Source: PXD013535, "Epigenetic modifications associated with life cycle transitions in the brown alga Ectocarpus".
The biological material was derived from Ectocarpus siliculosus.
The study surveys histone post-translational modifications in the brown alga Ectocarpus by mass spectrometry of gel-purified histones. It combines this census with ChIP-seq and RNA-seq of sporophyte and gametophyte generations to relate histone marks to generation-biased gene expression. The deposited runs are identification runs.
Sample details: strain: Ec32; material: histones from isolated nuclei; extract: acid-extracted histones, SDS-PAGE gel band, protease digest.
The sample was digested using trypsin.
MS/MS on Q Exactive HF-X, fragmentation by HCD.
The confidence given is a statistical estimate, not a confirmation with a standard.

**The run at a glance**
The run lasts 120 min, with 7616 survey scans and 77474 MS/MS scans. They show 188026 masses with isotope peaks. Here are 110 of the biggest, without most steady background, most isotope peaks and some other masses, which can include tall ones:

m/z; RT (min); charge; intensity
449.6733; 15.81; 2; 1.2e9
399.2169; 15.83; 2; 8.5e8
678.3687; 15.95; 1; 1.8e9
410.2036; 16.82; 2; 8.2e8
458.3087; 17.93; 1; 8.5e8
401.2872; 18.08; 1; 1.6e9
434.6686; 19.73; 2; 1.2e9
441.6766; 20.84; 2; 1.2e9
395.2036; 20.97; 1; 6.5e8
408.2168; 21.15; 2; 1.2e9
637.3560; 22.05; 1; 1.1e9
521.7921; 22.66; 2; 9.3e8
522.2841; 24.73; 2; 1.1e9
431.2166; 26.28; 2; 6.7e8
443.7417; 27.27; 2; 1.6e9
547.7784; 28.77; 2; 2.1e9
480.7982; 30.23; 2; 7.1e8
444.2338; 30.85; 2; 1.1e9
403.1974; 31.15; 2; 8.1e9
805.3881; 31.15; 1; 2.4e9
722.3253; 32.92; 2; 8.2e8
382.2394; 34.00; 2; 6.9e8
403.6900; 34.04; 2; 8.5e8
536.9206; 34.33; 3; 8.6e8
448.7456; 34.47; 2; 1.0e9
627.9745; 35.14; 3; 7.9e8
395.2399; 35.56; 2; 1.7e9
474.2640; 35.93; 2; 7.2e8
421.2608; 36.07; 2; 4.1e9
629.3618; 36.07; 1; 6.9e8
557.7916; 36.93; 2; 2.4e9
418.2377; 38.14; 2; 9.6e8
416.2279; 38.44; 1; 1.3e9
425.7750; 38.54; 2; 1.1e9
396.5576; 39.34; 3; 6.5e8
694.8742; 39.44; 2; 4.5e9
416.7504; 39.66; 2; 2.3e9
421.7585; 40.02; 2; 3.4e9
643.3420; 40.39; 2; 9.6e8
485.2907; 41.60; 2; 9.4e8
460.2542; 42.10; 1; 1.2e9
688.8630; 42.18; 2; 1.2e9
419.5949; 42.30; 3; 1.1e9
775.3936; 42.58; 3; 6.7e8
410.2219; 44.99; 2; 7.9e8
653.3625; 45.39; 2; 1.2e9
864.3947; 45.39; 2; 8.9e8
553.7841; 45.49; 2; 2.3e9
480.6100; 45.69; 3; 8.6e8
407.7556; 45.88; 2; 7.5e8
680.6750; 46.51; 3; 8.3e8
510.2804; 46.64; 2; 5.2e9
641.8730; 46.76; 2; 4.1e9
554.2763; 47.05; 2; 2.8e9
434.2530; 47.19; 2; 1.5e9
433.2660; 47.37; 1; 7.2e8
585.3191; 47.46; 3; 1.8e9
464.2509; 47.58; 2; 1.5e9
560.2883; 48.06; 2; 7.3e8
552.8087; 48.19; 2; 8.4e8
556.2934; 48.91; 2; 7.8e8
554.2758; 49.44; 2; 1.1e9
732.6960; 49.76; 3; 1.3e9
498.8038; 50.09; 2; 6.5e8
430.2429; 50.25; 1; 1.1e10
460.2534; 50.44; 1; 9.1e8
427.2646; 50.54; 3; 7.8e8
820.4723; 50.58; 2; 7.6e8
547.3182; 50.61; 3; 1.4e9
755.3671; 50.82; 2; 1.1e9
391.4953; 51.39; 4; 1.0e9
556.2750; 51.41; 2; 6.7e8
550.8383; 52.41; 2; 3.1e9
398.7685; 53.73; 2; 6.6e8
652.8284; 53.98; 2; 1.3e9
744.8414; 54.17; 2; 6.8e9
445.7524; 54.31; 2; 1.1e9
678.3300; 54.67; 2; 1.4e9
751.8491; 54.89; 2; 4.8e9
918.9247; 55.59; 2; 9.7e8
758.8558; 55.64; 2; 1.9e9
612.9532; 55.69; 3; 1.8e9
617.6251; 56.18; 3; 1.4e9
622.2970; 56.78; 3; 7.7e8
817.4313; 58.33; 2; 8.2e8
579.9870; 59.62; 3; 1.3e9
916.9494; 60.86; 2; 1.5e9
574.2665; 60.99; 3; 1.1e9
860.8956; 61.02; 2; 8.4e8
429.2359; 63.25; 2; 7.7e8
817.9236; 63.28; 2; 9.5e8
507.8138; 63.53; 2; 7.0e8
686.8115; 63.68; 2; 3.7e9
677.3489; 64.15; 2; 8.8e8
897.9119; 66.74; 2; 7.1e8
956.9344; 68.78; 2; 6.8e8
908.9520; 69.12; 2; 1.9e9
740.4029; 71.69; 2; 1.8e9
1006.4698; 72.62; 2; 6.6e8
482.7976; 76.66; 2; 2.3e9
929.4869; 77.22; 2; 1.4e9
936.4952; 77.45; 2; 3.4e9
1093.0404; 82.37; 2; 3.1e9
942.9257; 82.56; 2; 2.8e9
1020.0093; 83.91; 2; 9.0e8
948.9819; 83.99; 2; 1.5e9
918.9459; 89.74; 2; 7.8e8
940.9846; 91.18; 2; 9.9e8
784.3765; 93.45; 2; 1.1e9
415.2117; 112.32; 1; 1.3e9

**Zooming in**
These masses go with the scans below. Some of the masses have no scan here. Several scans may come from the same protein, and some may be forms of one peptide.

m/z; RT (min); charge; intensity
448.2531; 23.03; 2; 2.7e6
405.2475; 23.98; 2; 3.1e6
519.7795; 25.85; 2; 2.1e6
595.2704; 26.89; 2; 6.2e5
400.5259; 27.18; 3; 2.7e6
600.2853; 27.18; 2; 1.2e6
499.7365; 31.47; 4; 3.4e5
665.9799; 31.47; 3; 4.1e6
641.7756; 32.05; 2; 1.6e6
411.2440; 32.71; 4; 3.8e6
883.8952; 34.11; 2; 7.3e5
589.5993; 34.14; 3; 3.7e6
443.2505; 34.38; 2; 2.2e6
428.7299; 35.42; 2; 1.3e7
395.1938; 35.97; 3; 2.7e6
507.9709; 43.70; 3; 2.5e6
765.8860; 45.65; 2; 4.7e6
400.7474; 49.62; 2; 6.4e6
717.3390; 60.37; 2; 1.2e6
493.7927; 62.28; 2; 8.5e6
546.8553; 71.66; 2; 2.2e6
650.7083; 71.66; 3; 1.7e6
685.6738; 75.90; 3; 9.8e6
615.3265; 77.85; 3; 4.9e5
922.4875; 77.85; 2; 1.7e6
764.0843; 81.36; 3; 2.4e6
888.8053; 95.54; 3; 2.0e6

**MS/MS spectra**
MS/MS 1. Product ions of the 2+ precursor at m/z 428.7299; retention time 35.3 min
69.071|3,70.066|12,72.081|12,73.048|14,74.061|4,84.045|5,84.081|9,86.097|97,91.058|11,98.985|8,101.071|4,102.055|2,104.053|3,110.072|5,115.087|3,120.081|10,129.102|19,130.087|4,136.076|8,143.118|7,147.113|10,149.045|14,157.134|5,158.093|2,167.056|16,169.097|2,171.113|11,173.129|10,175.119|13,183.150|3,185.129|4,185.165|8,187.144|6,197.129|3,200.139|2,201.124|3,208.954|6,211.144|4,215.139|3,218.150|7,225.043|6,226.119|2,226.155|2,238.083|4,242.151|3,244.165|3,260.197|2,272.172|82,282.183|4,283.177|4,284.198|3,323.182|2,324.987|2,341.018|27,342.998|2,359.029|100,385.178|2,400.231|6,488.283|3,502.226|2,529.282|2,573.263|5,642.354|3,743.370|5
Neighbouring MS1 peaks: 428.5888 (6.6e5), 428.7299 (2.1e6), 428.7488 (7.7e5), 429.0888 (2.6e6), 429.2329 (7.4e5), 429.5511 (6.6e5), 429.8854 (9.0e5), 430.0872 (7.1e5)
Best hit: IGLADDPR
Confidence: firm
What each peak is: 70.07 P immonium | 86.10 L/I immonium | 143.12 a2 | 158.09 y1-NH3 | 171.11 b2 | 175.12 y1 | 242.15 internal GLA | 272.17 y2 | 284.20 b3 | 502.23 y4 | 573.26 y5 | 743.37 y7

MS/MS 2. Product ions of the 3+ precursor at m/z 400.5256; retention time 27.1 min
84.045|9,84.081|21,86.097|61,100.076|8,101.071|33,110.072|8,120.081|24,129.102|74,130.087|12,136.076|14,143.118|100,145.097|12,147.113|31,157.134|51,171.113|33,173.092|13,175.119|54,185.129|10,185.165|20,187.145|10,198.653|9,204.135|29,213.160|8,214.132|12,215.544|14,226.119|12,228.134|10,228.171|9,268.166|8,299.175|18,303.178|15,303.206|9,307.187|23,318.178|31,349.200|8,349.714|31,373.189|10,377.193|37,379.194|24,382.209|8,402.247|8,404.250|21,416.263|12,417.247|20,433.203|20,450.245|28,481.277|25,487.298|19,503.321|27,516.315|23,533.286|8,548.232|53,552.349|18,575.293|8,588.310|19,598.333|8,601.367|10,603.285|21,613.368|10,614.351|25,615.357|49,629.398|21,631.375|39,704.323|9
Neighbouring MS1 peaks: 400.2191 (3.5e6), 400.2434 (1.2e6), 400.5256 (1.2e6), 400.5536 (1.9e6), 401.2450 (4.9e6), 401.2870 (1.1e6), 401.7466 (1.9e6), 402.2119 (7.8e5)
Best hit: GRYPEM(ox)FQR
Confidence: firm
What each peak is: 84.05 E-H2O immonium | 101.07 Q immonium | 120.08 F immonium | 136.08 Y immonium | 175.12 y1 | 214.13 b2 | 303.18 y2 | 349.20 a3 | 377.19 b3 | 379.19 parent-CH4SO+++ | 450.25 y3 | 533.29 y4-CH4SO | 575.29 a5 | 603.29 b5

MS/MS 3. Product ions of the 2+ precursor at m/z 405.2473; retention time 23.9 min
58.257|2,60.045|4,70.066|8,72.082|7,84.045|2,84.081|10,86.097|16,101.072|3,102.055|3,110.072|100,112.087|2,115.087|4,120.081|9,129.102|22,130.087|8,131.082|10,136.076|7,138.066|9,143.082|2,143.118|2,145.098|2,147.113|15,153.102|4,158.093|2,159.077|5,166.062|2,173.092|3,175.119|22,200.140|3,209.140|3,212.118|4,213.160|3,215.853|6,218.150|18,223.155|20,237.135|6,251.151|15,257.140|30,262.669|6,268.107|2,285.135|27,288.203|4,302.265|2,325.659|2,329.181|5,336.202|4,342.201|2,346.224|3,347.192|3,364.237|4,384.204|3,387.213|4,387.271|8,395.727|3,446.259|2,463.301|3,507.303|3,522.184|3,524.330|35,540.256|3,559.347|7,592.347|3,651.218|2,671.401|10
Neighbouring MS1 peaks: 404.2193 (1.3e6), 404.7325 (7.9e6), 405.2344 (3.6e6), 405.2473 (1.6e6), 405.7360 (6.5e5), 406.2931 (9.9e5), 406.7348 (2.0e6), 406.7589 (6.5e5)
Best hit: HILVEAK
Confidence: firm
What each peak is: 72.08 V immonium | 84.05 E-H2O immonium | 84.08 K-NH3 immonium | 86.10 L/I immonium | 102.06 E immonium | 110.07 H immonium | 129.10 y1-H2O | 130.09 y1-NH3 | 147.11 y1 | 200.14 y2-H2O | 213.16 internal LV | 218.15 y2 | 223.16 a2 | 251.15 b2 | 329.18 y3-H2O | 342.20 internal LVE | 346.22 b3-H2O | 347.19 y3 | 364.24 b3 | 446.26 y4 | 463.30 b4 | 559.35 y5 | 592.35 b5

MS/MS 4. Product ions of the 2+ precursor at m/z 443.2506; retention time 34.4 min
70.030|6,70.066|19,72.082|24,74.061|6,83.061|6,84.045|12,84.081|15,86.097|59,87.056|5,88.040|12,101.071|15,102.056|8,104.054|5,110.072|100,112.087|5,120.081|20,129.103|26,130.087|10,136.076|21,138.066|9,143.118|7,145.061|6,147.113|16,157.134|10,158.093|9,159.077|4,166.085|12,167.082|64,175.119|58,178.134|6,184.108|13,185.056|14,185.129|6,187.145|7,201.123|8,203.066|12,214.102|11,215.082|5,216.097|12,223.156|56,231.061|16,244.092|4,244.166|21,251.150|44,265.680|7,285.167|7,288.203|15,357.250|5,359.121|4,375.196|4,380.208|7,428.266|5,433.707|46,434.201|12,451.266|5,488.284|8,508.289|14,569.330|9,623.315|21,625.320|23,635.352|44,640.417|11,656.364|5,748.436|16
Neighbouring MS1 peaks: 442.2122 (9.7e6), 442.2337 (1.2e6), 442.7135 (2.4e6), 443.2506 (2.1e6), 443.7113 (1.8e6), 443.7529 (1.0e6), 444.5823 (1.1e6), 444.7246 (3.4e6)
Best hit: HLFLAER
Confidence: firm
What each peak is: 84.05 E-H2O immonium | 86.10 L/I immonium | 102.06 E immonium | 110.07 H immonium | 112.09 R-NH3 immonium | 120.08 F immonium | 158.09 y1-NH3 | 175.12 y1 | 223.16 a2 | 251.15 b2 | 375.20 y3 | 380.21 b3-H2O | 488.28 y4 | 635.35 y5 | 748.44 y6

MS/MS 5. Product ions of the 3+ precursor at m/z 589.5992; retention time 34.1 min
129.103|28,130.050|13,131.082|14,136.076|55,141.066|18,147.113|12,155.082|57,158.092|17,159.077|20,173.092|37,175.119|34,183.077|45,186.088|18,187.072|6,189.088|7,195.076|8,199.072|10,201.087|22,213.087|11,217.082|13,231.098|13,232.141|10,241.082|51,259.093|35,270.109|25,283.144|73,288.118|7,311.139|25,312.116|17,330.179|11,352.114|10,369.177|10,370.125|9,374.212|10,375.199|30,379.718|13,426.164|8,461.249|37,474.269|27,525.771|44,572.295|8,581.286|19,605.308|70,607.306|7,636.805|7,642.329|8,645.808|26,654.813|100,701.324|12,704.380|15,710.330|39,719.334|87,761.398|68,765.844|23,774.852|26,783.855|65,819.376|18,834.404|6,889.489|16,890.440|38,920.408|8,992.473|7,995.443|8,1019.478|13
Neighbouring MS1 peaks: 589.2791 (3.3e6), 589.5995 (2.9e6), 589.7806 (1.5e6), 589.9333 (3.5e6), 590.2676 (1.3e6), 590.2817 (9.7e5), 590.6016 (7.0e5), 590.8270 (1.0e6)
Best hit: EAEEEEEYVREQAR
Confidence: firm
What each peak is: 136.08 Y immonium | 158.09 y1-NH3 | 173.09 a2 | 175.12 y1 | 183.08 b2-H2O | 201.09 b2 | 231.10 internal EE-CO | 241.08 internal EE-H2O | 259.09 internal EE | 312.12 b3-H2O | 374.21 y3 | 379.72 y6++ | 461.25 y7++ | 525.77 y8++ | 581.29 y9-H2O++ | 642.33 y5-NH3 | 645.81 y10-H2O++ | 654.81 y10++ | 710.33 y11-H2O++ | 719.33 y11++ | 774.85 y12-H2O++ | 783.86 y12++ | 819.38 y13++
Likely interfering peptide: ASEEGVMVAER (2+, m/z 589.28): 159.08 b2 | 288.12 b3 | 375.20 y3 | 474.27 y4 | 605.31 y5 | 704.38 y6 | 761.40 y7 | 890.44 y8 | 1019.48 y9

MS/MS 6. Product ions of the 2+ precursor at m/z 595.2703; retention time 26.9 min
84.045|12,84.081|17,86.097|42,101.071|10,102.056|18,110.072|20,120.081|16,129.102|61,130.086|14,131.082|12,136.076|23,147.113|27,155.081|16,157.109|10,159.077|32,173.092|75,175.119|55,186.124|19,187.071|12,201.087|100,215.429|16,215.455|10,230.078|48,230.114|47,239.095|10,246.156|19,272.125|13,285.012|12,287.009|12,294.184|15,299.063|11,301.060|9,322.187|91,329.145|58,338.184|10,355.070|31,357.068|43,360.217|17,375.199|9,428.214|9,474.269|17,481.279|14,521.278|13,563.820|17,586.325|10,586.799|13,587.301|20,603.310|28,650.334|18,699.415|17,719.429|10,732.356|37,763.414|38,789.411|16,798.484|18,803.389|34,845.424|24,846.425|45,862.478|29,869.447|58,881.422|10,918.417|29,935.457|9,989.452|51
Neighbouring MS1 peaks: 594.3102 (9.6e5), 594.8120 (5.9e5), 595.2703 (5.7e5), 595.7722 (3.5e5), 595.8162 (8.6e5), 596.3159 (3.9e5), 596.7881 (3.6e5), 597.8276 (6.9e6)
Best hit: AEADAEEVEAR
Confidence: firm
What each peak is: 84.05 E-H2O immonium | 102.06 E immonium | 157.11 y1-H2O | 173.09 a2 | 175.12 y1 | 201.09 b2 | 246.16 y2 | 272.13 b3 | 375.20 y3 | 474.27 y4 | 603.31 y5 | 732.36 y6 | 803.39 y7 | 918.42 y8 | 989.45 y9

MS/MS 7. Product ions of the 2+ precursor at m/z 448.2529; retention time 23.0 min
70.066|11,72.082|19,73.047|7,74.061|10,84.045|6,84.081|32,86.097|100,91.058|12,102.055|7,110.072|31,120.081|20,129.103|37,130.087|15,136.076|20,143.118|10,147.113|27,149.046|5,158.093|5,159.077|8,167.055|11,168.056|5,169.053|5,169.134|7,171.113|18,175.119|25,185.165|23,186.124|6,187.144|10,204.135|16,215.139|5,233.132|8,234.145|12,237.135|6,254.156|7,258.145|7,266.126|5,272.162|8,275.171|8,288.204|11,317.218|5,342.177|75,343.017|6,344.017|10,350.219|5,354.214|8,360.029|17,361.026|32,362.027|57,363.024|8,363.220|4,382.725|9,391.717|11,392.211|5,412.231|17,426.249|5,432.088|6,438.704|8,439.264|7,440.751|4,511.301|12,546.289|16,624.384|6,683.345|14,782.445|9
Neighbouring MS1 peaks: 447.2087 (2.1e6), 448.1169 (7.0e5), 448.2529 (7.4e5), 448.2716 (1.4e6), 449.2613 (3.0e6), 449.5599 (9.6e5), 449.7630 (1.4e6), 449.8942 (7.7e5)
Best hit: LVHEEIR
Confidence: fair
What each peak is: 72.08 V immonium | 84.05 E-H2O immonium | 86.10 L/I immonium | 102.06 E immonium | 110.07 H immonium | 158.09 y1-NH3 | 175.12 y1 | 185.17 a2 | 288.20 y2 | 342.18 y5++ | 350.22 b3 | 391.72 y6++ | 546.29 y4 | 683.35 y5
Likely interfering peptide: LGTLVHQK (2+, m/z 448.27): 147.11 y1 | 171.11 b2 | 272.16 b3 | 275.17 y2 | 412.23 y3 | 511.30 y4 | 624.38 y5

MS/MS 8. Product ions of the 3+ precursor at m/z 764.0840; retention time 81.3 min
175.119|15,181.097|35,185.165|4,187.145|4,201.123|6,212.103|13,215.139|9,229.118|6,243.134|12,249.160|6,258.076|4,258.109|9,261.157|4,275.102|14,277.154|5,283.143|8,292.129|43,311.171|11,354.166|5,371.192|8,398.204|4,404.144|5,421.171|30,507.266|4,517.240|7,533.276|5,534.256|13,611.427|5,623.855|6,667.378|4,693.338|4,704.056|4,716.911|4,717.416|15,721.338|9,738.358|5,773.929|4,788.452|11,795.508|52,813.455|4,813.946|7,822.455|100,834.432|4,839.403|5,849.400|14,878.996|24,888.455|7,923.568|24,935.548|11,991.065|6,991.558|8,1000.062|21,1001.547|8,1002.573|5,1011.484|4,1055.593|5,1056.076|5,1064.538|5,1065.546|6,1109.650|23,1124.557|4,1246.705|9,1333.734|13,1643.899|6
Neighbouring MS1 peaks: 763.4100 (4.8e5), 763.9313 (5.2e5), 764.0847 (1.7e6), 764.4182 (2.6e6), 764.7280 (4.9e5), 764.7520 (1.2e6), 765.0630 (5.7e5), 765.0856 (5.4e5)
Best hit: YQELLPNVSHWQPSPLLLR
Confidence: firm
What each peak is: 175.12 y1 | 212.10 internal PN | 215.14 internal EL-CO | 243.13 internal EL | 258.11 internal QE | 275.10 b2-NH3 | 292.13 b2 | 311.17 internal PNV | 371.19 internal QEL | 398.20 internal PNVS | 404.14 b3-NH3 | 421.17 b3 | 534.26 b4 | 611.43 y5 | 623.86 y10++ | 667.38 y11++ | 716.91 y12++ | 721.34 internal PNVSHW | 773.93 y13++ | 795.51 y7 | 813.46 y14-H2O++ | 813.95 y14-NH3++ | 822.46 y14++ | 879.00 y15++ | 923.57 y8 | 935.55 y16++ | 991.07 y17-H2O++ | 991.56 y17-NH3++ | 1000.06 y17++ | 1109.65 y9 | 1246.71 y10 | 1333.73 y11 | 1643.90 y14
Likely interfering peptide: KYPSISYGDLYTLAGVTAIEK (3+, m/z 763.74): 717.42 y7 | 788.45 y8 | 1011.48 b9 | 1124.56 b10

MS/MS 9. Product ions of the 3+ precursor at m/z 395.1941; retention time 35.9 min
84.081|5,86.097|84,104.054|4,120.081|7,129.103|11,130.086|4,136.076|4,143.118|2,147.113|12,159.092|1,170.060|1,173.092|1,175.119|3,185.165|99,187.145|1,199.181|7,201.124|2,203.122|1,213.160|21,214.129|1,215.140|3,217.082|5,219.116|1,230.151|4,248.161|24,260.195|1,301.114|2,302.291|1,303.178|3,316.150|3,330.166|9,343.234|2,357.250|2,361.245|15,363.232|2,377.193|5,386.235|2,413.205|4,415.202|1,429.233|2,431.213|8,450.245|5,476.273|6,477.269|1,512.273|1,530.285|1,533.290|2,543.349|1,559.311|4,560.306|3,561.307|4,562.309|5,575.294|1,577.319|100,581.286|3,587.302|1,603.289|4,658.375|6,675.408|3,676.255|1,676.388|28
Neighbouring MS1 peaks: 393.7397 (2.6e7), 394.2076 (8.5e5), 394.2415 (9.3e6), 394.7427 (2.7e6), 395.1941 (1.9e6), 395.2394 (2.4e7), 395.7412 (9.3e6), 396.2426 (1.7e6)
Against scan 2, the neutral mass is about 15.99 Da lighter. Recurring here: that scan's b2, b3, b5, y1, y2 and y3.
Best hit: GRYPEMFQR
Confidence: good
What each peak is: 104.05 M immonium | 120.08 F immonium | 136.08 Y immonium | 175.12 y1 | 214.13 b2 | 303.18 y2 | 377.19 b3 | 450.25 y3 | 575.29 a5 | 581.29 y4 | 603.29 b5
Likely interfering peptide: LVTDLTK (2+, m/z 395.24): 147.11 y1 | 213.16 b2 | 248.16 y2 | 361.25 y3 | 429.23 b4 | 476.27 y4 | 577.32 y5 | 676.39 y6

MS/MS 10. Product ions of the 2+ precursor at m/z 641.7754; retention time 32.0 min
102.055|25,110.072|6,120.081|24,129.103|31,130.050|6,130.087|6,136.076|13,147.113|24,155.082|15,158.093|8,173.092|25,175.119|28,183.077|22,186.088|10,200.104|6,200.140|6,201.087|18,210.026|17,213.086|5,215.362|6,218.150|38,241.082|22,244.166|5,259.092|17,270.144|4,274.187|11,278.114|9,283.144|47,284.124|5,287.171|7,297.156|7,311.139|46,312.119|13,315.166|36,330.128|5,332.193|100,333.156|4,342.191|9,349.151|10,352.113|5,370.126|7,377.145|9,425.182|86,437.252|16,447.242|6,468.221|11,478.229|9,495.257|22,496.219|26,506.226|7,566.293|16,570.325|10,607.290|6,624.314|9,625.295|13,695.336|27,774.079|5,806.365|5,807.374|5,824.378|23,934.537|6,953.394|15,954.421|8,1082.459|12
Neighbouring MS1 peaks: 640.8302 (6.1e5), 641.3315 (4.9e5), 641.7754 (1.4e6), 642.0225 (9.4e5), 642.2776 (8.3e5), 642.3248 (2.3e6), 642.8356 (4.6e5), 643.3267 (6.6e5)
Best hit: EAEEEEEYVR
Confidence: firm
What each peak is: 102.06 a1 | 136.08 Y immonium | 158.09 y1-NH3 | 173.09 a2 | 175.12 y1 | 183.08 b2-H2O | 201.09 b2 | 274.19 y2 | 312.12 b3-H2O | 330.13 b3 | 437.25 y3 | 566.29 y4 | 695.34 y5 | 806.37 y6-H2O | 807.37 y6-H2O iso1 | 824.38 y6 | 1082.46 y8

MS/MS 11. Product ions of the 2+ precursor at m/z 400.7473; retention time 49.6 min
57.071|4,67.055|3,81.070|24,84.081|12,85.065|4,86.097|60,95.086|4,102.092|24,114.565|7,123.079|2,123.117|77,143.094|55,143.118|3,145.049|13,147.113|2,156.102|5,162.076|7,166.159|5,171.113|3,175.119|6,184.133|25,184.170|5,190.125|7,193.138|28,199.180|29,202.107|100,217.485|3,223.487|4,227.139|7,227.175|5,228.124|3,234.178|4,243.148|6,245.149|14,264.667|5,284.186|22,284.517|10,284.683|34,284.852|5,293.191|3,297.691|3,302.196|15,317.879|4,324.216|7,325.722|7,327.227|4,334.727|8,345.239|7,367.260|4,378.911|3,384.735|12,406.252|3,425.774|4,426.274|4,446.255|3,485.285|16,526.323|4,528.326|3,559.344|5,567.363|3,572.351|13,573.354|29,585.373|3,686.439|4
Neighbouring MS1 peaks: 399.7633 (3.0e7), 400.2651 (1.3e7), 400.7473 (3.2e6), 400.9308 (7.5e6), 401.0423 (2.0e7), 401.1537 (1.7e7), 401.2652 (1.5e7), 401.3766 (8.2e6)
Best hit: AGILEGLK
Confidence: tentative
What each peak is: 84.08 K-NH3 immonium | 86.10 L/I immonium | 147.11 y1 | 446.26 y4 | 559.34 y5

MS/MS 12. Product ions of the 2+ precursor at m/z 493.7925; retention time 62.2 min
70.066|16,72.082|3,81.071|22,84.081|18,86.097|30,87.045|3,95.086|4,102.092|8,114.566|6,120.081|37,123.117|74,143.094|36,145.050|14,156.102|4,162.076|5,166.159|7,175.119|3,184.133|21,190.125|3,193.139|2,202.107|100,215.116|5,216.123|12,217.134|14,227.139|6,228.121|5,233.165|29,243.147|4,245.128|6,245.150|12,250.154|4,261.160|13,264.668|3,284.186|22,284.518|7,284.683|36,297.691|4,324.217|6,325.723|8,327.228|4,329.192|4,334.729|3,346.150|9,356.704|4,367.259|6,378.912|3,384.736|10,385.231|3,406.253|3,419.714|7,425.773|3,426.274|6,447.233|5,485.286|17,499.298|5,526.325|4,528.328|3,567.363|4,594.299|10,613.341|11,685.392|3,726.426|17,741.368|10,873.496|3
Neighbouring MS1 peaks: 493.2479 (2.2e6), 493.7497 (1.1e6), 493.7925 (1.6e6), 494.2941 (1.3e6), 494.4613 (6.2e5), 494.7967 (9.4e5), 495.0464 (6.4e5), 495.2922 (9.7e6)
Best hit: LFLNVPGAR
Confidence: fair
What each peak is: 70.07 P immonium | 72.08 V immonium | 86.10 L/I immonium | 120.08 F immonium | 175.12 y1 | 233.17 a2 | 243.15 b2-H2O | 250.15 y5++ | 261.16 b2 | 499.30 y5 | 613.34 y6 | 726.43 y7 | 873.50 y8

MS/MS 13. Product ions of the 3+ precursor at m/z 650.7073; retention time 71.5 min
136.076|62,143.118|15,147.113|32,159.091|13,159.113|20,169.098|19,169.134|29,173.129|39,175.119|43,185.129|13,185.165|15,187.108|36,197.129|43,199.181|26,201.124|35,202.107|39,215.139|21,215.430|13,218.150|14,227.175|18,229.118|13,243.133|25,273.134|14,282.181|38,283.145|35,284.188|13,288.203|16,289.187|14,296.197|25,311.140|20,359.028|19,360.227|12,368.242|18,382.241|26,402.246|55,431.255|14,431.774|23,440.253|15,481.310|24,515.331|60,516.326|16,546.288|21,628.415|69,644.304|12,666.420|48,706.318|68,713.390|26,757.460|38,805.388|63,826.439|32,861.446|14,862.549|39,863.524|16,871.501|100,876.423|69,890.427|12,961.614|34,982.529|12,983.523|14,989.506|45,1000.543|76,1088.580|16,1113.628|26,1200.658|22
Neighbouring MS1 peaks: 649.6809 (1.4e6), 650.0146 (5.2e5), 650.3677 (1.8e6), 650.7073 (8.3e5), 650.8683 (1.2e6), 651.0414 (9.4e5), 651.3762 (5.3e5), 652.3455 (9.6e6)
Best hit: LLKDPVPVVLAVC(cam)DAAAAK
Confidence: firm
What each peak is: 147.11 y1 | 169.13 b3-H2O++ | 199.18 a2 | 201.12 y2-NH3 | 218.15 y2 | 227.18 b2 | 289.19 y3 | 296.20 internal VPV | 360.23 y4 | 382.24 b7++ | 431.77 b8++ | 440.25 internal KDPV | 481.31 b9++ | 546.29 y6 | 666.42 b6 | 706.32 y7 | 805.39 y8 | 862.55 b8 | 876.42 y9 | 961.61 b9 | 989.51 y10 | 1088.58 y11
Likely interfering peptide: VSLENELINLR (2+, m/z 650.37): 175.12 y1 | 187.11 b2 | 288.20 y2 | 402.25 y3 | 515.33 y4 | 628.42 y5 | 757.46 y6 | 871.50 y7 | 1000.54 y8 | 1113.63 y9 | 1200.66 y10

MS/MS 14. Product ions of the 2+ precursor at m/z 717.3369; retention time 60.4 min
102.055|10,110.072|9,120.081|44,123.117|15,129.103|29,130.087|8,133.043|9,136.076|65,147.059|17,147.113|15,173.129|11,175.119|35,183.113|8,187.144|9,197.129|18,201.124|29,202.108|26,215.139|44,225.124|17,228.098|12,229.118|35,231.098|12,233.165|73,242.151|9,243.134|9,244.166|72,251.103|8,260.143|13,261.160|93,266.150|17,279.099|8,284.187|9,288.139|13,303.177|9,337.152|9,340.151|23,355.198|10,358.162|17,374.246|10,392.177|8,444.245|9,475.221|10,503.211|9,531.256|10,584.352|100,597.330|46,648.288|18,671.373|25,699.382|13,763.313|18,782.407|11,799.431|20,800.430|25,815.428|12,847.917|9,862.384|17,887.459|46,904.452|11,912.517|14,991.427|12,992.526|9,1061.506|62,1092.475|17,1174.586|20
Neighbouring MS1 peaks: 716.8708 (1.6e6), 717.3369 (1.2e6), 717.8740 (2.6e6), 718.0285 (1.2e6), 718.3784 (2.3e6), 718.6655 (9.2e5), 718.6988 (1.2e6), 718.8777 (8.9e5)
Best hit: DLLTEVDGQC(cam)QR
Confidence: firm
What each peak is: 102.06 E immonium | 133.04 C(cam) immonium | 175.12 y1 | 201.12 a2 | 229.12 b2 | 303.18 y2 | 648.29 y5 | 763.31 y6 | 862.38 y7 | 991.43 y8 | 1092.48 y9
Likely interfering peptide: ELDYLQGAVAEPK (2+, m/z 716.87): 147.11 y1 | 243.13 b2 | 244.17 y2 | 358.16 b3 | 444.25 y4 | 671.37 y7 | 799.43 y8 | 912.52 y9

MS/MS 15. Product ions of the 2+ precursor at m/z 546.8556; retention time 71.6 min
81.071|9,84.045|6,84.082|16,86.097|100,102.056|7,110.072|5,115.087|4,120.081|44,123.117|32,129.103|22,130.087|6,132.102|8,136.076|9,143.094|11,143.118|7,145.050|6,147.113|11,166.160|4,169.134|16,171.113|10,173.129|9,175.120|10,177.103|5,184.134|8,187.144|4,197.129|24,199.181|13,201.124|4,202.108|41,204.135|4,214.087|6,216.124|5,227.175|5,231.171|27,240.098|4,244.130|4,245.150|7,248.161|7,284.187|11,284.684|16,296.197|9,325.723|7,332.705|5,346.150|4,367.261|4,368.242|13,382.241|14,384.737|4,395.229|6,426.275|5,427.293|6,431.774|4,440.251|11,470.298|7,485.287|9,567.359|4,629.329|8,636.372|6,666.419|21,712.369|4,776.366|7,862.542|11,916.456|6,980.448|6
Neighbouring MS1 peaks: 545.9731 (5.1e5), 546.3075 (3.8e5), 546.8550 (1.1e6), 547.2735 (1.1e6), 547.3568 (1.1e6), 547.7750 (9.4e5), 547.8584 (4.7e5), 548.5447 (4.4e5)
Relative to scan 13, the neutral mass is about 857.40 Da lighter. The two peak together, so the shorter may have broken off the longer in the ion source. Shared peaks include scan 13's b2, b6, b7++, b8 and b8++. Moved by the same mass: that scan's y10 to 132.10 (y1 here), y11 to 231.17 (y2 here).
Best hit: LLKDPVPVVL
Confidence: firm
What each peak is: 84.08 K-NH3 immonium | 86.10 L/I immonium | 132.10 y1 | 199.18 a2 | 227.18 b2 | 231.17 y2 | 296.20 internal VPV | 382.24 b7++ | 427.29 y4 | 431.77 b8++ | 440.25 internal KDPV | 470.30 b4 | 666.42 b6 | 862.54 b8

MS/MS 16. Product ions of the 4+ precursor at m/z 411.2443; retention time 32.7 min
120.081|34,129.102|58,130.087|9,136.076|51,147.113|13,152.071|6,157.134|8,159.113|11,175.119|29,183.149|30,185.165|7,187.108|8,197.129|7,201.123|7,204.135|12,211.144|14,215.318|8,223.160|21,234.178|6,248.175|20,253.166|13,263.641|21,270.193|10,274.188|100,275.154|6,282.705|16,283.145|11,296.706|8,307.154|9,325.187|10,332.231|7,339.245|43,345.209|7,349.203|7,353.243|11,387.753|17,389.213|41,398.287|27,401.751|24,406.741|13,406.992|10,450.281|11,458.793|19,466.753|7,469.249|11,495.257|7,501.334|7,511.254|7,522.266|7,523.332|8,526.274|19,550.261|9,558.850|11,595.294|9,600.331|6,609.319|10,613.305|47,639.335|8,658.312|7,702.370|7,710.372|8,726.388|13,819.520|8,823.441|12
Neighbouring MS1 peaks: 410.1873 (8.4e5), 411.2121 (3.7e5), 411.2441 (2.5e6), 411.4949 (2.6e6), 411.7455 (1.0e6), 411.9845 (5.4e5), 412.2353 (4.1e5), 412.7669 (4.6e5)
Best hit: LRKPPLNPLSHDVR
Confidence: firm
What each peak is: 175.12 y1 | 183.15 internal PL-CO | 201.12 internal LS | 211.14 internal PL | 248.18 b4++ | 253.17 b2-NH3 | 263.64 y4++ | 270.19 b2 | 274.19 y2 | 275.15 y7+++ | 307.15 y5++ | 325.19 internal PLN | 353.24 b6++ | 389.21 y3 | 398.29 b3 | 401.75 b7-NH3++ | 406.74 parent-H2O++++ | 406.99 parent-NH3++++ | 450.28 b8-NH3++ | 458.79 b8++ | 469.25 y8++ | 526.27 y4 | 550.26 internal PLSHD | 558.85 b10++ | 595.29 y5-H2O | 613.31 y5 | 726.39 y6 | 819.52 b7 | 823.44 y7

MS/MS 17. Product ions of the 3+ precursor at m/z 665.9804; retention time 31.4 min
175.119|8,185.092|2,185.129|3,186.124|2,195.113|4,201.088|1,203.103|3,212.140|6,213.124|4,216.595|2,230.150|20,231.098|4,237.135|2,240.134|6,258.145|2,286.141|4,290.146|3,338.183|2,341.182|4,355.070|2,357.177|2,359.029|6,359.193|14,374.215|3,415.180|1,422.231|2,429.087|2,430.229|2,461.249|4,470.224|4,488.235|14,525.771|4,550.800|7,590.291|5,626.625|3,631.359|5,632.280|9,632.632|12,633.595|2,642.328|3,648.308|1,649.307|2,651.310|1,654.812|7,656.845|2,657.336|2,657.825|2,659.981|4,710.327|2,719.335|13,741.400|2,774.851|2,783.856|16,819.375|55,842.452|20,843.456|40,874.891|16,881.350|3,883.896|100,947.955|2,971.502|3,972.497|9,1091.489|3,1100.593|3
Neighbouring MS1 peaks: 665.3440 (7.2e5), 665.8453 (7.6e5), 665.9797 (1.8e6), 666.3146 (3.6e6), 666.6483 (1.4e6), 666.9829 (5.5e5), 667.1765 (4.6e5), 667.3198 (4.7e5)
Against scan 5, this peptide measures about 229.14 Da heavier. The peaks in common include that scan's y1, y3, y7++, y8++, y10++, y11++, y12++ and y13++. Moved by the same mass: scan 5's b2 to 430.23 (b4 here).
Best hit: TKEAEEEEEYVREQAR
Confidence: firm
What each peak is: 175.12 y1 | 201.09 internal EA | 212.14 b2-H2O | 213.12 b2-NH3 | 230.15 b2 | 240.13 internal KE-H2O | 258.15 internal KE | 341.18 b3-H2O | 359.19 b3 | 374.22 y3 | 430.23 b4 | 461.25 y7++ | 525.77 y8++ | 590.29 y9++ | 642.33 y5-NH3 | 654.81 y10++ | 659.98 parent-H2O+++ | 710.33 y11-H2O++ | 719.34 y11++ | 741.40 y6-NH3 | 774.85 y12-H2O++ | 783.86 y12++ | 819.38 y13++ | 874.89 y14-H2O++ | 883.90 y14++

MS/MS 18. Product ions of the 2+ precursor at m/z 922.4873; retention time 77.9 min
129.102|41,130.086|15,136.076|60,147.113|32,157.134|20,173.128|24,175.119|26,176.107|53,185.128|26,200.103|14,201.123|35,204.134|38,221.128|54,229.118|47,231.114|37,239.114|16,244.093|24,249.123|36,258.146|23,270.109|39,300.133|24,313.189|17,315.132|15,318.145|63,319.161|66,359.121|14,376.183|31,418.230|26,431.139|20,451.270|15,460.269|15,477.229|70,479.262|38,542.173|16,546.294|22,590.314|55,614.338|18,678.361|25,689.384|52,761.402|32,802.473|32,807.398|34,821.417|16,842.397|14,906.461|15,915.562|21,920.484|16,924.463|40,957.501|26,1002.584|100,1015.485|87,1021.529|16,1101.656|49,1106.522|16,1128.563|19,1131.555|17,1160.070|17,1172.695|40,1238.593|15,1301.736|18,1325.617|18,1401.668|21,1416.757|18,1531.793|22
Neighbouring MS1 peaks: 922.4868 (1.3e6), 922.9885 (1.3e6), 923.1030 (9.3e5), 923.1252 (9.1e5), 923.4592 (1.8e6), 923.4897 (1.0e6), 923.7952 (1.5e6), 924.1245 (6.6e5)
Best hit: LAQDDEAVSLIVITGGDK
Confidence: firm
What each peak is: 129.10 y1-H2O | 130.09 y1-NH3 | 147.11 y1 | 157.13 a2 | 185.13 b2 | 258.15 internal AVS | 313.19 b3 | 315.13 internal AQD | 319.16 y3 | 359.12 internal QDD | 376.18 y4 | 431.14 internal DDEA | 477.23 y5 | 590.31 y6 | 689.38 y7 | 802.47 y8 | 821.42 y16-H2O++ | 842.40 b8 | 915.56 y9 | 1002.58 y10 | 1101.66 y11 | 1172.70 y12 | 1301.74 y13 | 1416.76 y14 | 1531.79 y15
Likely interfering peptide: HTVLYFYPGDFTSGC(cam)TIEAQGFQK (3+, m/z 922.77): 239.11 b2 | 451.27 b4 | 479.26 y4 | 678.36 y6 | 761.40 b6 | 807.40 y7 | 920.48 y8 | 924.46 b7 | 1021.53 y9 | 1238.59 y11 | 1325.62 y12

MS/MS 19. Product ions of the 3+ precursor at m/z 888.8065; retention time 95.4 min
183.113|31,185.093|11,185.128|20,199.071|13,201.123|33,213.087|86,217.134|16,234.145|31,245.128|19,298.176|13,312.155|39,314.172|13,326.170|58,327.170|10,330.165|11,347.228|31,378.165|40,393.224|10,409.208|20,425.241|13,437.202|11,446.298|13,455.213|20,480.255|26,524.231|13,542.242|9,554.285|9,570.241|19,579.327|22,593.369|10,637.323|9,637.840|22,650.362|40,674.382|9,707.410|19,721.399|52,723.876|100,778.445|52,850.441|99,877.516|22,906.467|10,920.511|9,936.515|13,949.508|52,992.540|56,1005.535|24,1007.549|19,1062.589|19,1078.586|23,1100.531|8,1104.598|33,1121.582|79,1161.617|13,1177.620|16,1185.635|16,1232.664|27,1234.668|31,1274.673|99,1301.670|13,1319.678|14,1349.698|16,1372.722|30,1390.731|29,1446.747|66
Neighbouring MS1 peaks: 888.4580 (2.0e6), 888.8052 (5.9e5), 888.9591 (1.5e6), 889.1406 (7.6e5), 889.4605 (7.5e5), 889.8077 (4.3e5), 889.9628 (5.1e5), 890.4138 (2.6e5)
Best hit: ALEAGLVDHVVGASAPDLVEAAVSFAR
Confidence: firm
What each peak is: 185.13 b2 | 314.17 b3 | 326.17 internal PDL | 393.22 y3 | 425.24 internal PDLV | 480.26 y4 | 554.29 internal PDLVE | 579.33 y5 | 637.84 y12++ | 650.36 y6 | 721.40 y7 | 850.44 y8 | 906.47 b9 | 949.51 y9 | 1005.54 b10 | 1062.59 y10 | 1104.60 b11 | 1161.62 b12 | 1177.62 y11 | 1232.66 b13 | 1274.67 y12 | 1372.72 b15-H2O | 1390.73 b15
Likely interfering peptide: LSEPDIEDVANFVLSK (2+, m/z 888.46): 201.12 b2 | 234.15 y2 | 330.17 b3 | 347.23 y3 | 446.30 y4 | 542.24 b5 | 593.37 y5 | 707.41 y6 | 778.45 y7 | 877.52 y8 | 992.54 y9 | 1121.58 y10 | 1234.67 y11 | 1349.70 y12 | 1446.75 y13

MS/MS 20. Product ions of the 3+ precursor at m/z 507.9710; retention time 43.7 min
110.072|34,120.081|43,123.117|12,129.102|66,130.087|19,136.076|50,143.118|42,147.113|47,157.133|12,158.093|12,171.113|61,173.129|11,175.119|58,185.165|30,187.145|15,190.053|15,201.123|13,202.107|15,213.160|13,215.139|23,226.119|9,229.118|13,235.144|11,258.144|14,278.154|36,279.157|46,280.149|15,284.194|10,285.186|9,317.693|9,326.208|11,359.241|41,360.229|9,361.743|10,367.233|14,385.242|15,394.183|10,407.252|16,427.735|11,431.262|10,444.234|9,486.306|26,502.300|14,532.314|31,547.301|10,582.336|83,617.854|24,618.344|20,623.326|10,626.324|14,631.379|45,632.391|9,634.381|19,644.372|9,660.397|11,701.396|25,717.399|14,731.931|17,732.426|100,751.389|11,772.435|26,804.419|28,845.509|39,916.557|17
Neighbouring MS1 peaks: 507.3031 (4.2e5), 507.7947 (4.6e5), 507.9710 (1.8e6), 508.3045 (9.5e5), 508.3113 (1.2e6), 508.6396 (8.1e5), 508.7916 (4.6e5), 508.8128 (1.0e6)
Best hit: RRLPQVAGGLDALR
Confidence: firm
What each peak is: 158.09 y1-NH3 | 175.12 y1 | 317.69 b5-NH3++ | 326.21 b5++ | 359.24 y3 | 367.23 b6-NH3++ | 427.74 y9-NH3++ | 431.26 b8-NH3++ | 502.30 parent-NH3+++ | 582.34 b11++ | 617.85 b12++ | 634.38 b5-NH3 | 644.37 y6 | 701.40 y7 | 772.44 y8
Likely interfering peptide: VAITVTAAAAK (2+, m/z 508.31): 147.11 y1 | 171.11 b2 | 532.31 y6 | 631.38 y7 | 732.43 y8 | 845.51 y9

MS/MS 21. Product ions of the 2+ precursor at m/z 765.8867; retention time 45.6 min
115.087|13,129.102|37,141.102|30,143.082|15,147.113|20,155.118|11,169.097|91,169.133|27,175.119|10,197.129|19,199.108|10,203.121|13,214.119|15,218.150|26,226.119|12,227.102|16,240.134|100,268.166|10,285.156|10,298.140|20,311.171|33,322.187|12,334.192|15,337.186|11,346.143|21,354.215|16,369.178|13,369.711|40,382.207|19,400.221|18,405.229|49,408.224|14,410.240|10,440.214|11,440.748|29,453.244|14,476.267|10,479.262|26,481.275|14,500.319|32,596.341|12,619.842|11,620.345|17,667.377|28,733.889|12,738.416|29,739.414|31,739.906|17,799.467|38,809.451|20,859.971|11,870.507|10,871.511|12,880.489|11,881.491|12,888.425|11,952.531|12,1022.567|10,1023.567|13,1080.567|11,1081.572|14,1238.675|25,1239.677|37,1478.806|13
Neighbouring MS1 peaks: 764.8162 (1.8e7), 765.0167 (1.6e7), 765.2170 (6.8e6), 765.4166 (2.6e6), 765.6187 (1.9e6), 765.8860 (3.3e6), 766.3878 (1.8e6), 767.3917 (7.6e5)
Best hit: FTAMAEAALAQAHAK
Confidence: speculative
What each peak is: 147.11 y1 | 218.15 y2 | 369.71 y7++ | 405.23 y8++ | 440.75 y9++ | 738.42 y7 | 809.45 y8 | 880.49 y9 | 881.49 y9 iso1 | 888.43 b9-H2O | 1080.57 y11 | 1081.57 y11 iso1

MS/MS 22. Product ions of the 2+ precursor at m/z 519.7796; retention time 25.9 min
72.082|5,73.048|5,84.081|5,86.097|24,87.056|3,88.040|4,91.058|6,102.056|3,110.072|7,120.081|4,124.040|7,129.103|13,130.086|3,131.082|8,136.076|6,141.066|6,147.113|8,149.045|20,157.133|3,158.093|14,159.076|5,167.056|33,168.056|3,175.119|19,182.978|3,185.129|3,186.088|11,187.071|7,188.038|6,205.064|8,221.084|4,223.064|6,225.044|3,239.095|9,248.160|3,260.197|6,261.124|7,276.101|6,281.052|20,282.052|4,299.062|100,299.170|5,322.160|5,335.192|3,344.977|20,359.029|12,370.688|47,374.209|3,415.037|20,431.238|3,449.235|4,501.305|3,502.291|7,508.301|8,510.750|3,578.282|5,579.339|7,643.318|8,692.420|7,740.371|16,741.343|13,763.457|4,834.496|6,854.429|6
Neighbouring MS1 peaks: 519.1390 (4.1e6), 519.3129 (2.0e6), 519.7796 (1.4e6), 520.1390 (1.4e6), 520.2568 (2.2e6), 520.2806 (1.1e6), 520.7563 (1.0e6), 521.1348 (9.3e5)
Best hit: GM(ox)AALAPHVR
Confidence: firm
What each peak is: 72.08 V immonium | 86.10 L/I immonium | 110.07 H immonium | 141.07 b2-CH4SO | 158.09 y1-NH3 | 175.12 y1 | 205.06 b2 | 276.10 b3 | 508.30 y4 | 579.34 y5 | 692.42 y6 | 763.46 y7 | 834.50 y8

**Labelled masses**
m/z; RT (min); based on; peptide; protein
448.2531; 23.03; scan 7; LVHEEIR (uncertain); Inositol-1-monophosphatase (D7FKJ4), if the peptide is right
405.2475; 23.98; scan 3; HILVEAK; Inositol-1-monophosphatase (D7FKJ4)
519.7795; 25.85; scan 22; GM(ox)AALAPHVR; Inositol-1-monophosphatase (D7FKJ4)
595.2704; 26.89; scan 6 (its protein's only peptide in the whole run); AEADAEEVEAR; Uncharacterized protein (D8LSA0) (rests on one peptide)
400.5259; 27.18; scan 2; GRYPEM(ox)FQR; Uncharacterized protein (D8LIN0)
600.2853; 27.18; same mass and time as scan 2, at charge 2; GRYPEM(ox)FQR; Uncharacterized protein (D8LIN0)
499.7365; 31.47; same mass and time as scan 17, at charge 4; TKEAEEEEEYVREQAR; Uncharacterized protein (D8LIN0)
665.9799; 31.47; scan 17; TKEAEEEEEYVREQAR; Uncharacterized protein (D8LIN0)
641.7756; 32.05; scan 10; EAEEEEEYVR; Uncharacterized protein (D8LIN0)
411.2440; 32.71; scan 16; LRKPPLNPLSHDVR; Enoyl-Coenzyme A hydratase/3-hydroxyacyl Coenzyme A dehydrogenase (D7G579)
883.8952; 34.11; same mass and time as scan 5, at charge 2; EAEEEEEYVREQAR; Uncharacterized protein (D8LIN0)
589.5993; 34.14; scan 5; EAEEEEEYVREQAR; Uncharacterized protein (D8LIN0)
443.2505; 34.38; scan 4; HLFLAER; Enoyl-Coenzyme A hydratase/3-hydroxyacyl Coenzyme A dehydrogenase (D7G579)
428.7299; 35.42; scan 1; IGLADDPR; Uncharacterized protein (D8LIN0)
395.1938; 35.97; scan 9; GRYPEMFQR; Uncharacterized protein (D8LIN0)
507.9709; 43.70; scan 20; RRLPQVAGGLDALR; Enoyl-Coenzyme A hydratase/3-hydroxyacyl Coenzyme A dehydrogenase (D7G579)
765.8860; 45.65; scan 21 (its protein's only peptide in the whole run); FTAMAEAALAQAHAK (only a guess); VASt domain-containing protein (D7FPV4), if the peptide is right (rests on one peptide)
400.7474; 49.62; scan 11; AGILEGLK (only a guess); Enoyl-Coenzyme A hydratase/3-hydroxyacyl Coenzyme A dehydrogenase (D7G579), if the peptide is right
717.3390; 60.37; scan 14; DLLTEVDGQC(cam)QR; Inositol-1-monophosphatase (D7FKJ4)
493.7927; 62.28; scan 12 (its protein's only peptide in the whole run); LFLNVPGAR (uncertain); Pumilio domain-containing protein NOP9 (D8LQM4), if the peptide is right (rests on one peptide)
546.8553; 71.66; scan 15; LLKDPVPVVL; Enoyl-Coenzyme A hydratase/3-hydroxyacyl Coenzyme A dehydrogenase (D7G579)
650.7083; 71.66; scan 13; LLKDPVPVVLAVC(cam)DAAAAK; Enoyl-Coenzyme A hydratase/3-hydroxyacyl Coenzyme A dehydrogenase (D7G579)
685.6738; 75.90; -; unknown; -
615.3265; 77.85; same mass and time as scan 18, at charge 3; LAQDDEAVSLIVITGGDK; Enoyl-Coenzyme A hydratase/3-hydroxyacyl Coenzyme A dehydrogenase (D7G579)
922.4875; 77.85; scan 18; LAQDDEAVSLIVITGGDK; Enoyl-Coenzyme A hydratase/3-hydroxyacyl Coenzyme A dehydrogenase (D7G579)
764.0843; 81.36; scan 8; YQELLPNVSHWQPSPLLLR; Enoyl-Coenzyme A hydratase/3-hydroxyacyl Coenzyme A dehydrogenase (D7G579)
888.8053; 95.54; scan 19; ALEAGLVDHVVGASAPDLVEAAVSFAR; Enoyl-Coenzyme A hydratase/3-hydroxyacyl Coenzyme A dehydrogenase (D7G579)

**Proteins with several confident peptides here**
- Scans 1, 2, 5, 9, 10 and 17: 5 peptides of Uncharacterized protein (Esi_0220_0027, D8LIN0). These scans cover residues 71-78, 105-113 and 123-138 of its 150 residues.
- Scans 3, 14 and 22: 3 peptides of Inositol-1-monophosphatase (Esi_0144_0068, D7FKJ4). These scans cover residues 105-116, 251-260 and 335-341 of its 354 residues. Scan 7 may belong here too.
- Scans 4, 8, 13, 15, 16, 18, 19 and 20: 8 peptides of Enoyl-Coenzyme A hydratase/3-hydroxyacyl Coenzyme A dehydrogenase (Esi_0063_0042, D7G579). These scans cover residues 16-29, 38-55, 165-205, 210-228, 280-286 and 680-698 of its 719 residues. Scan 11 may belong here too.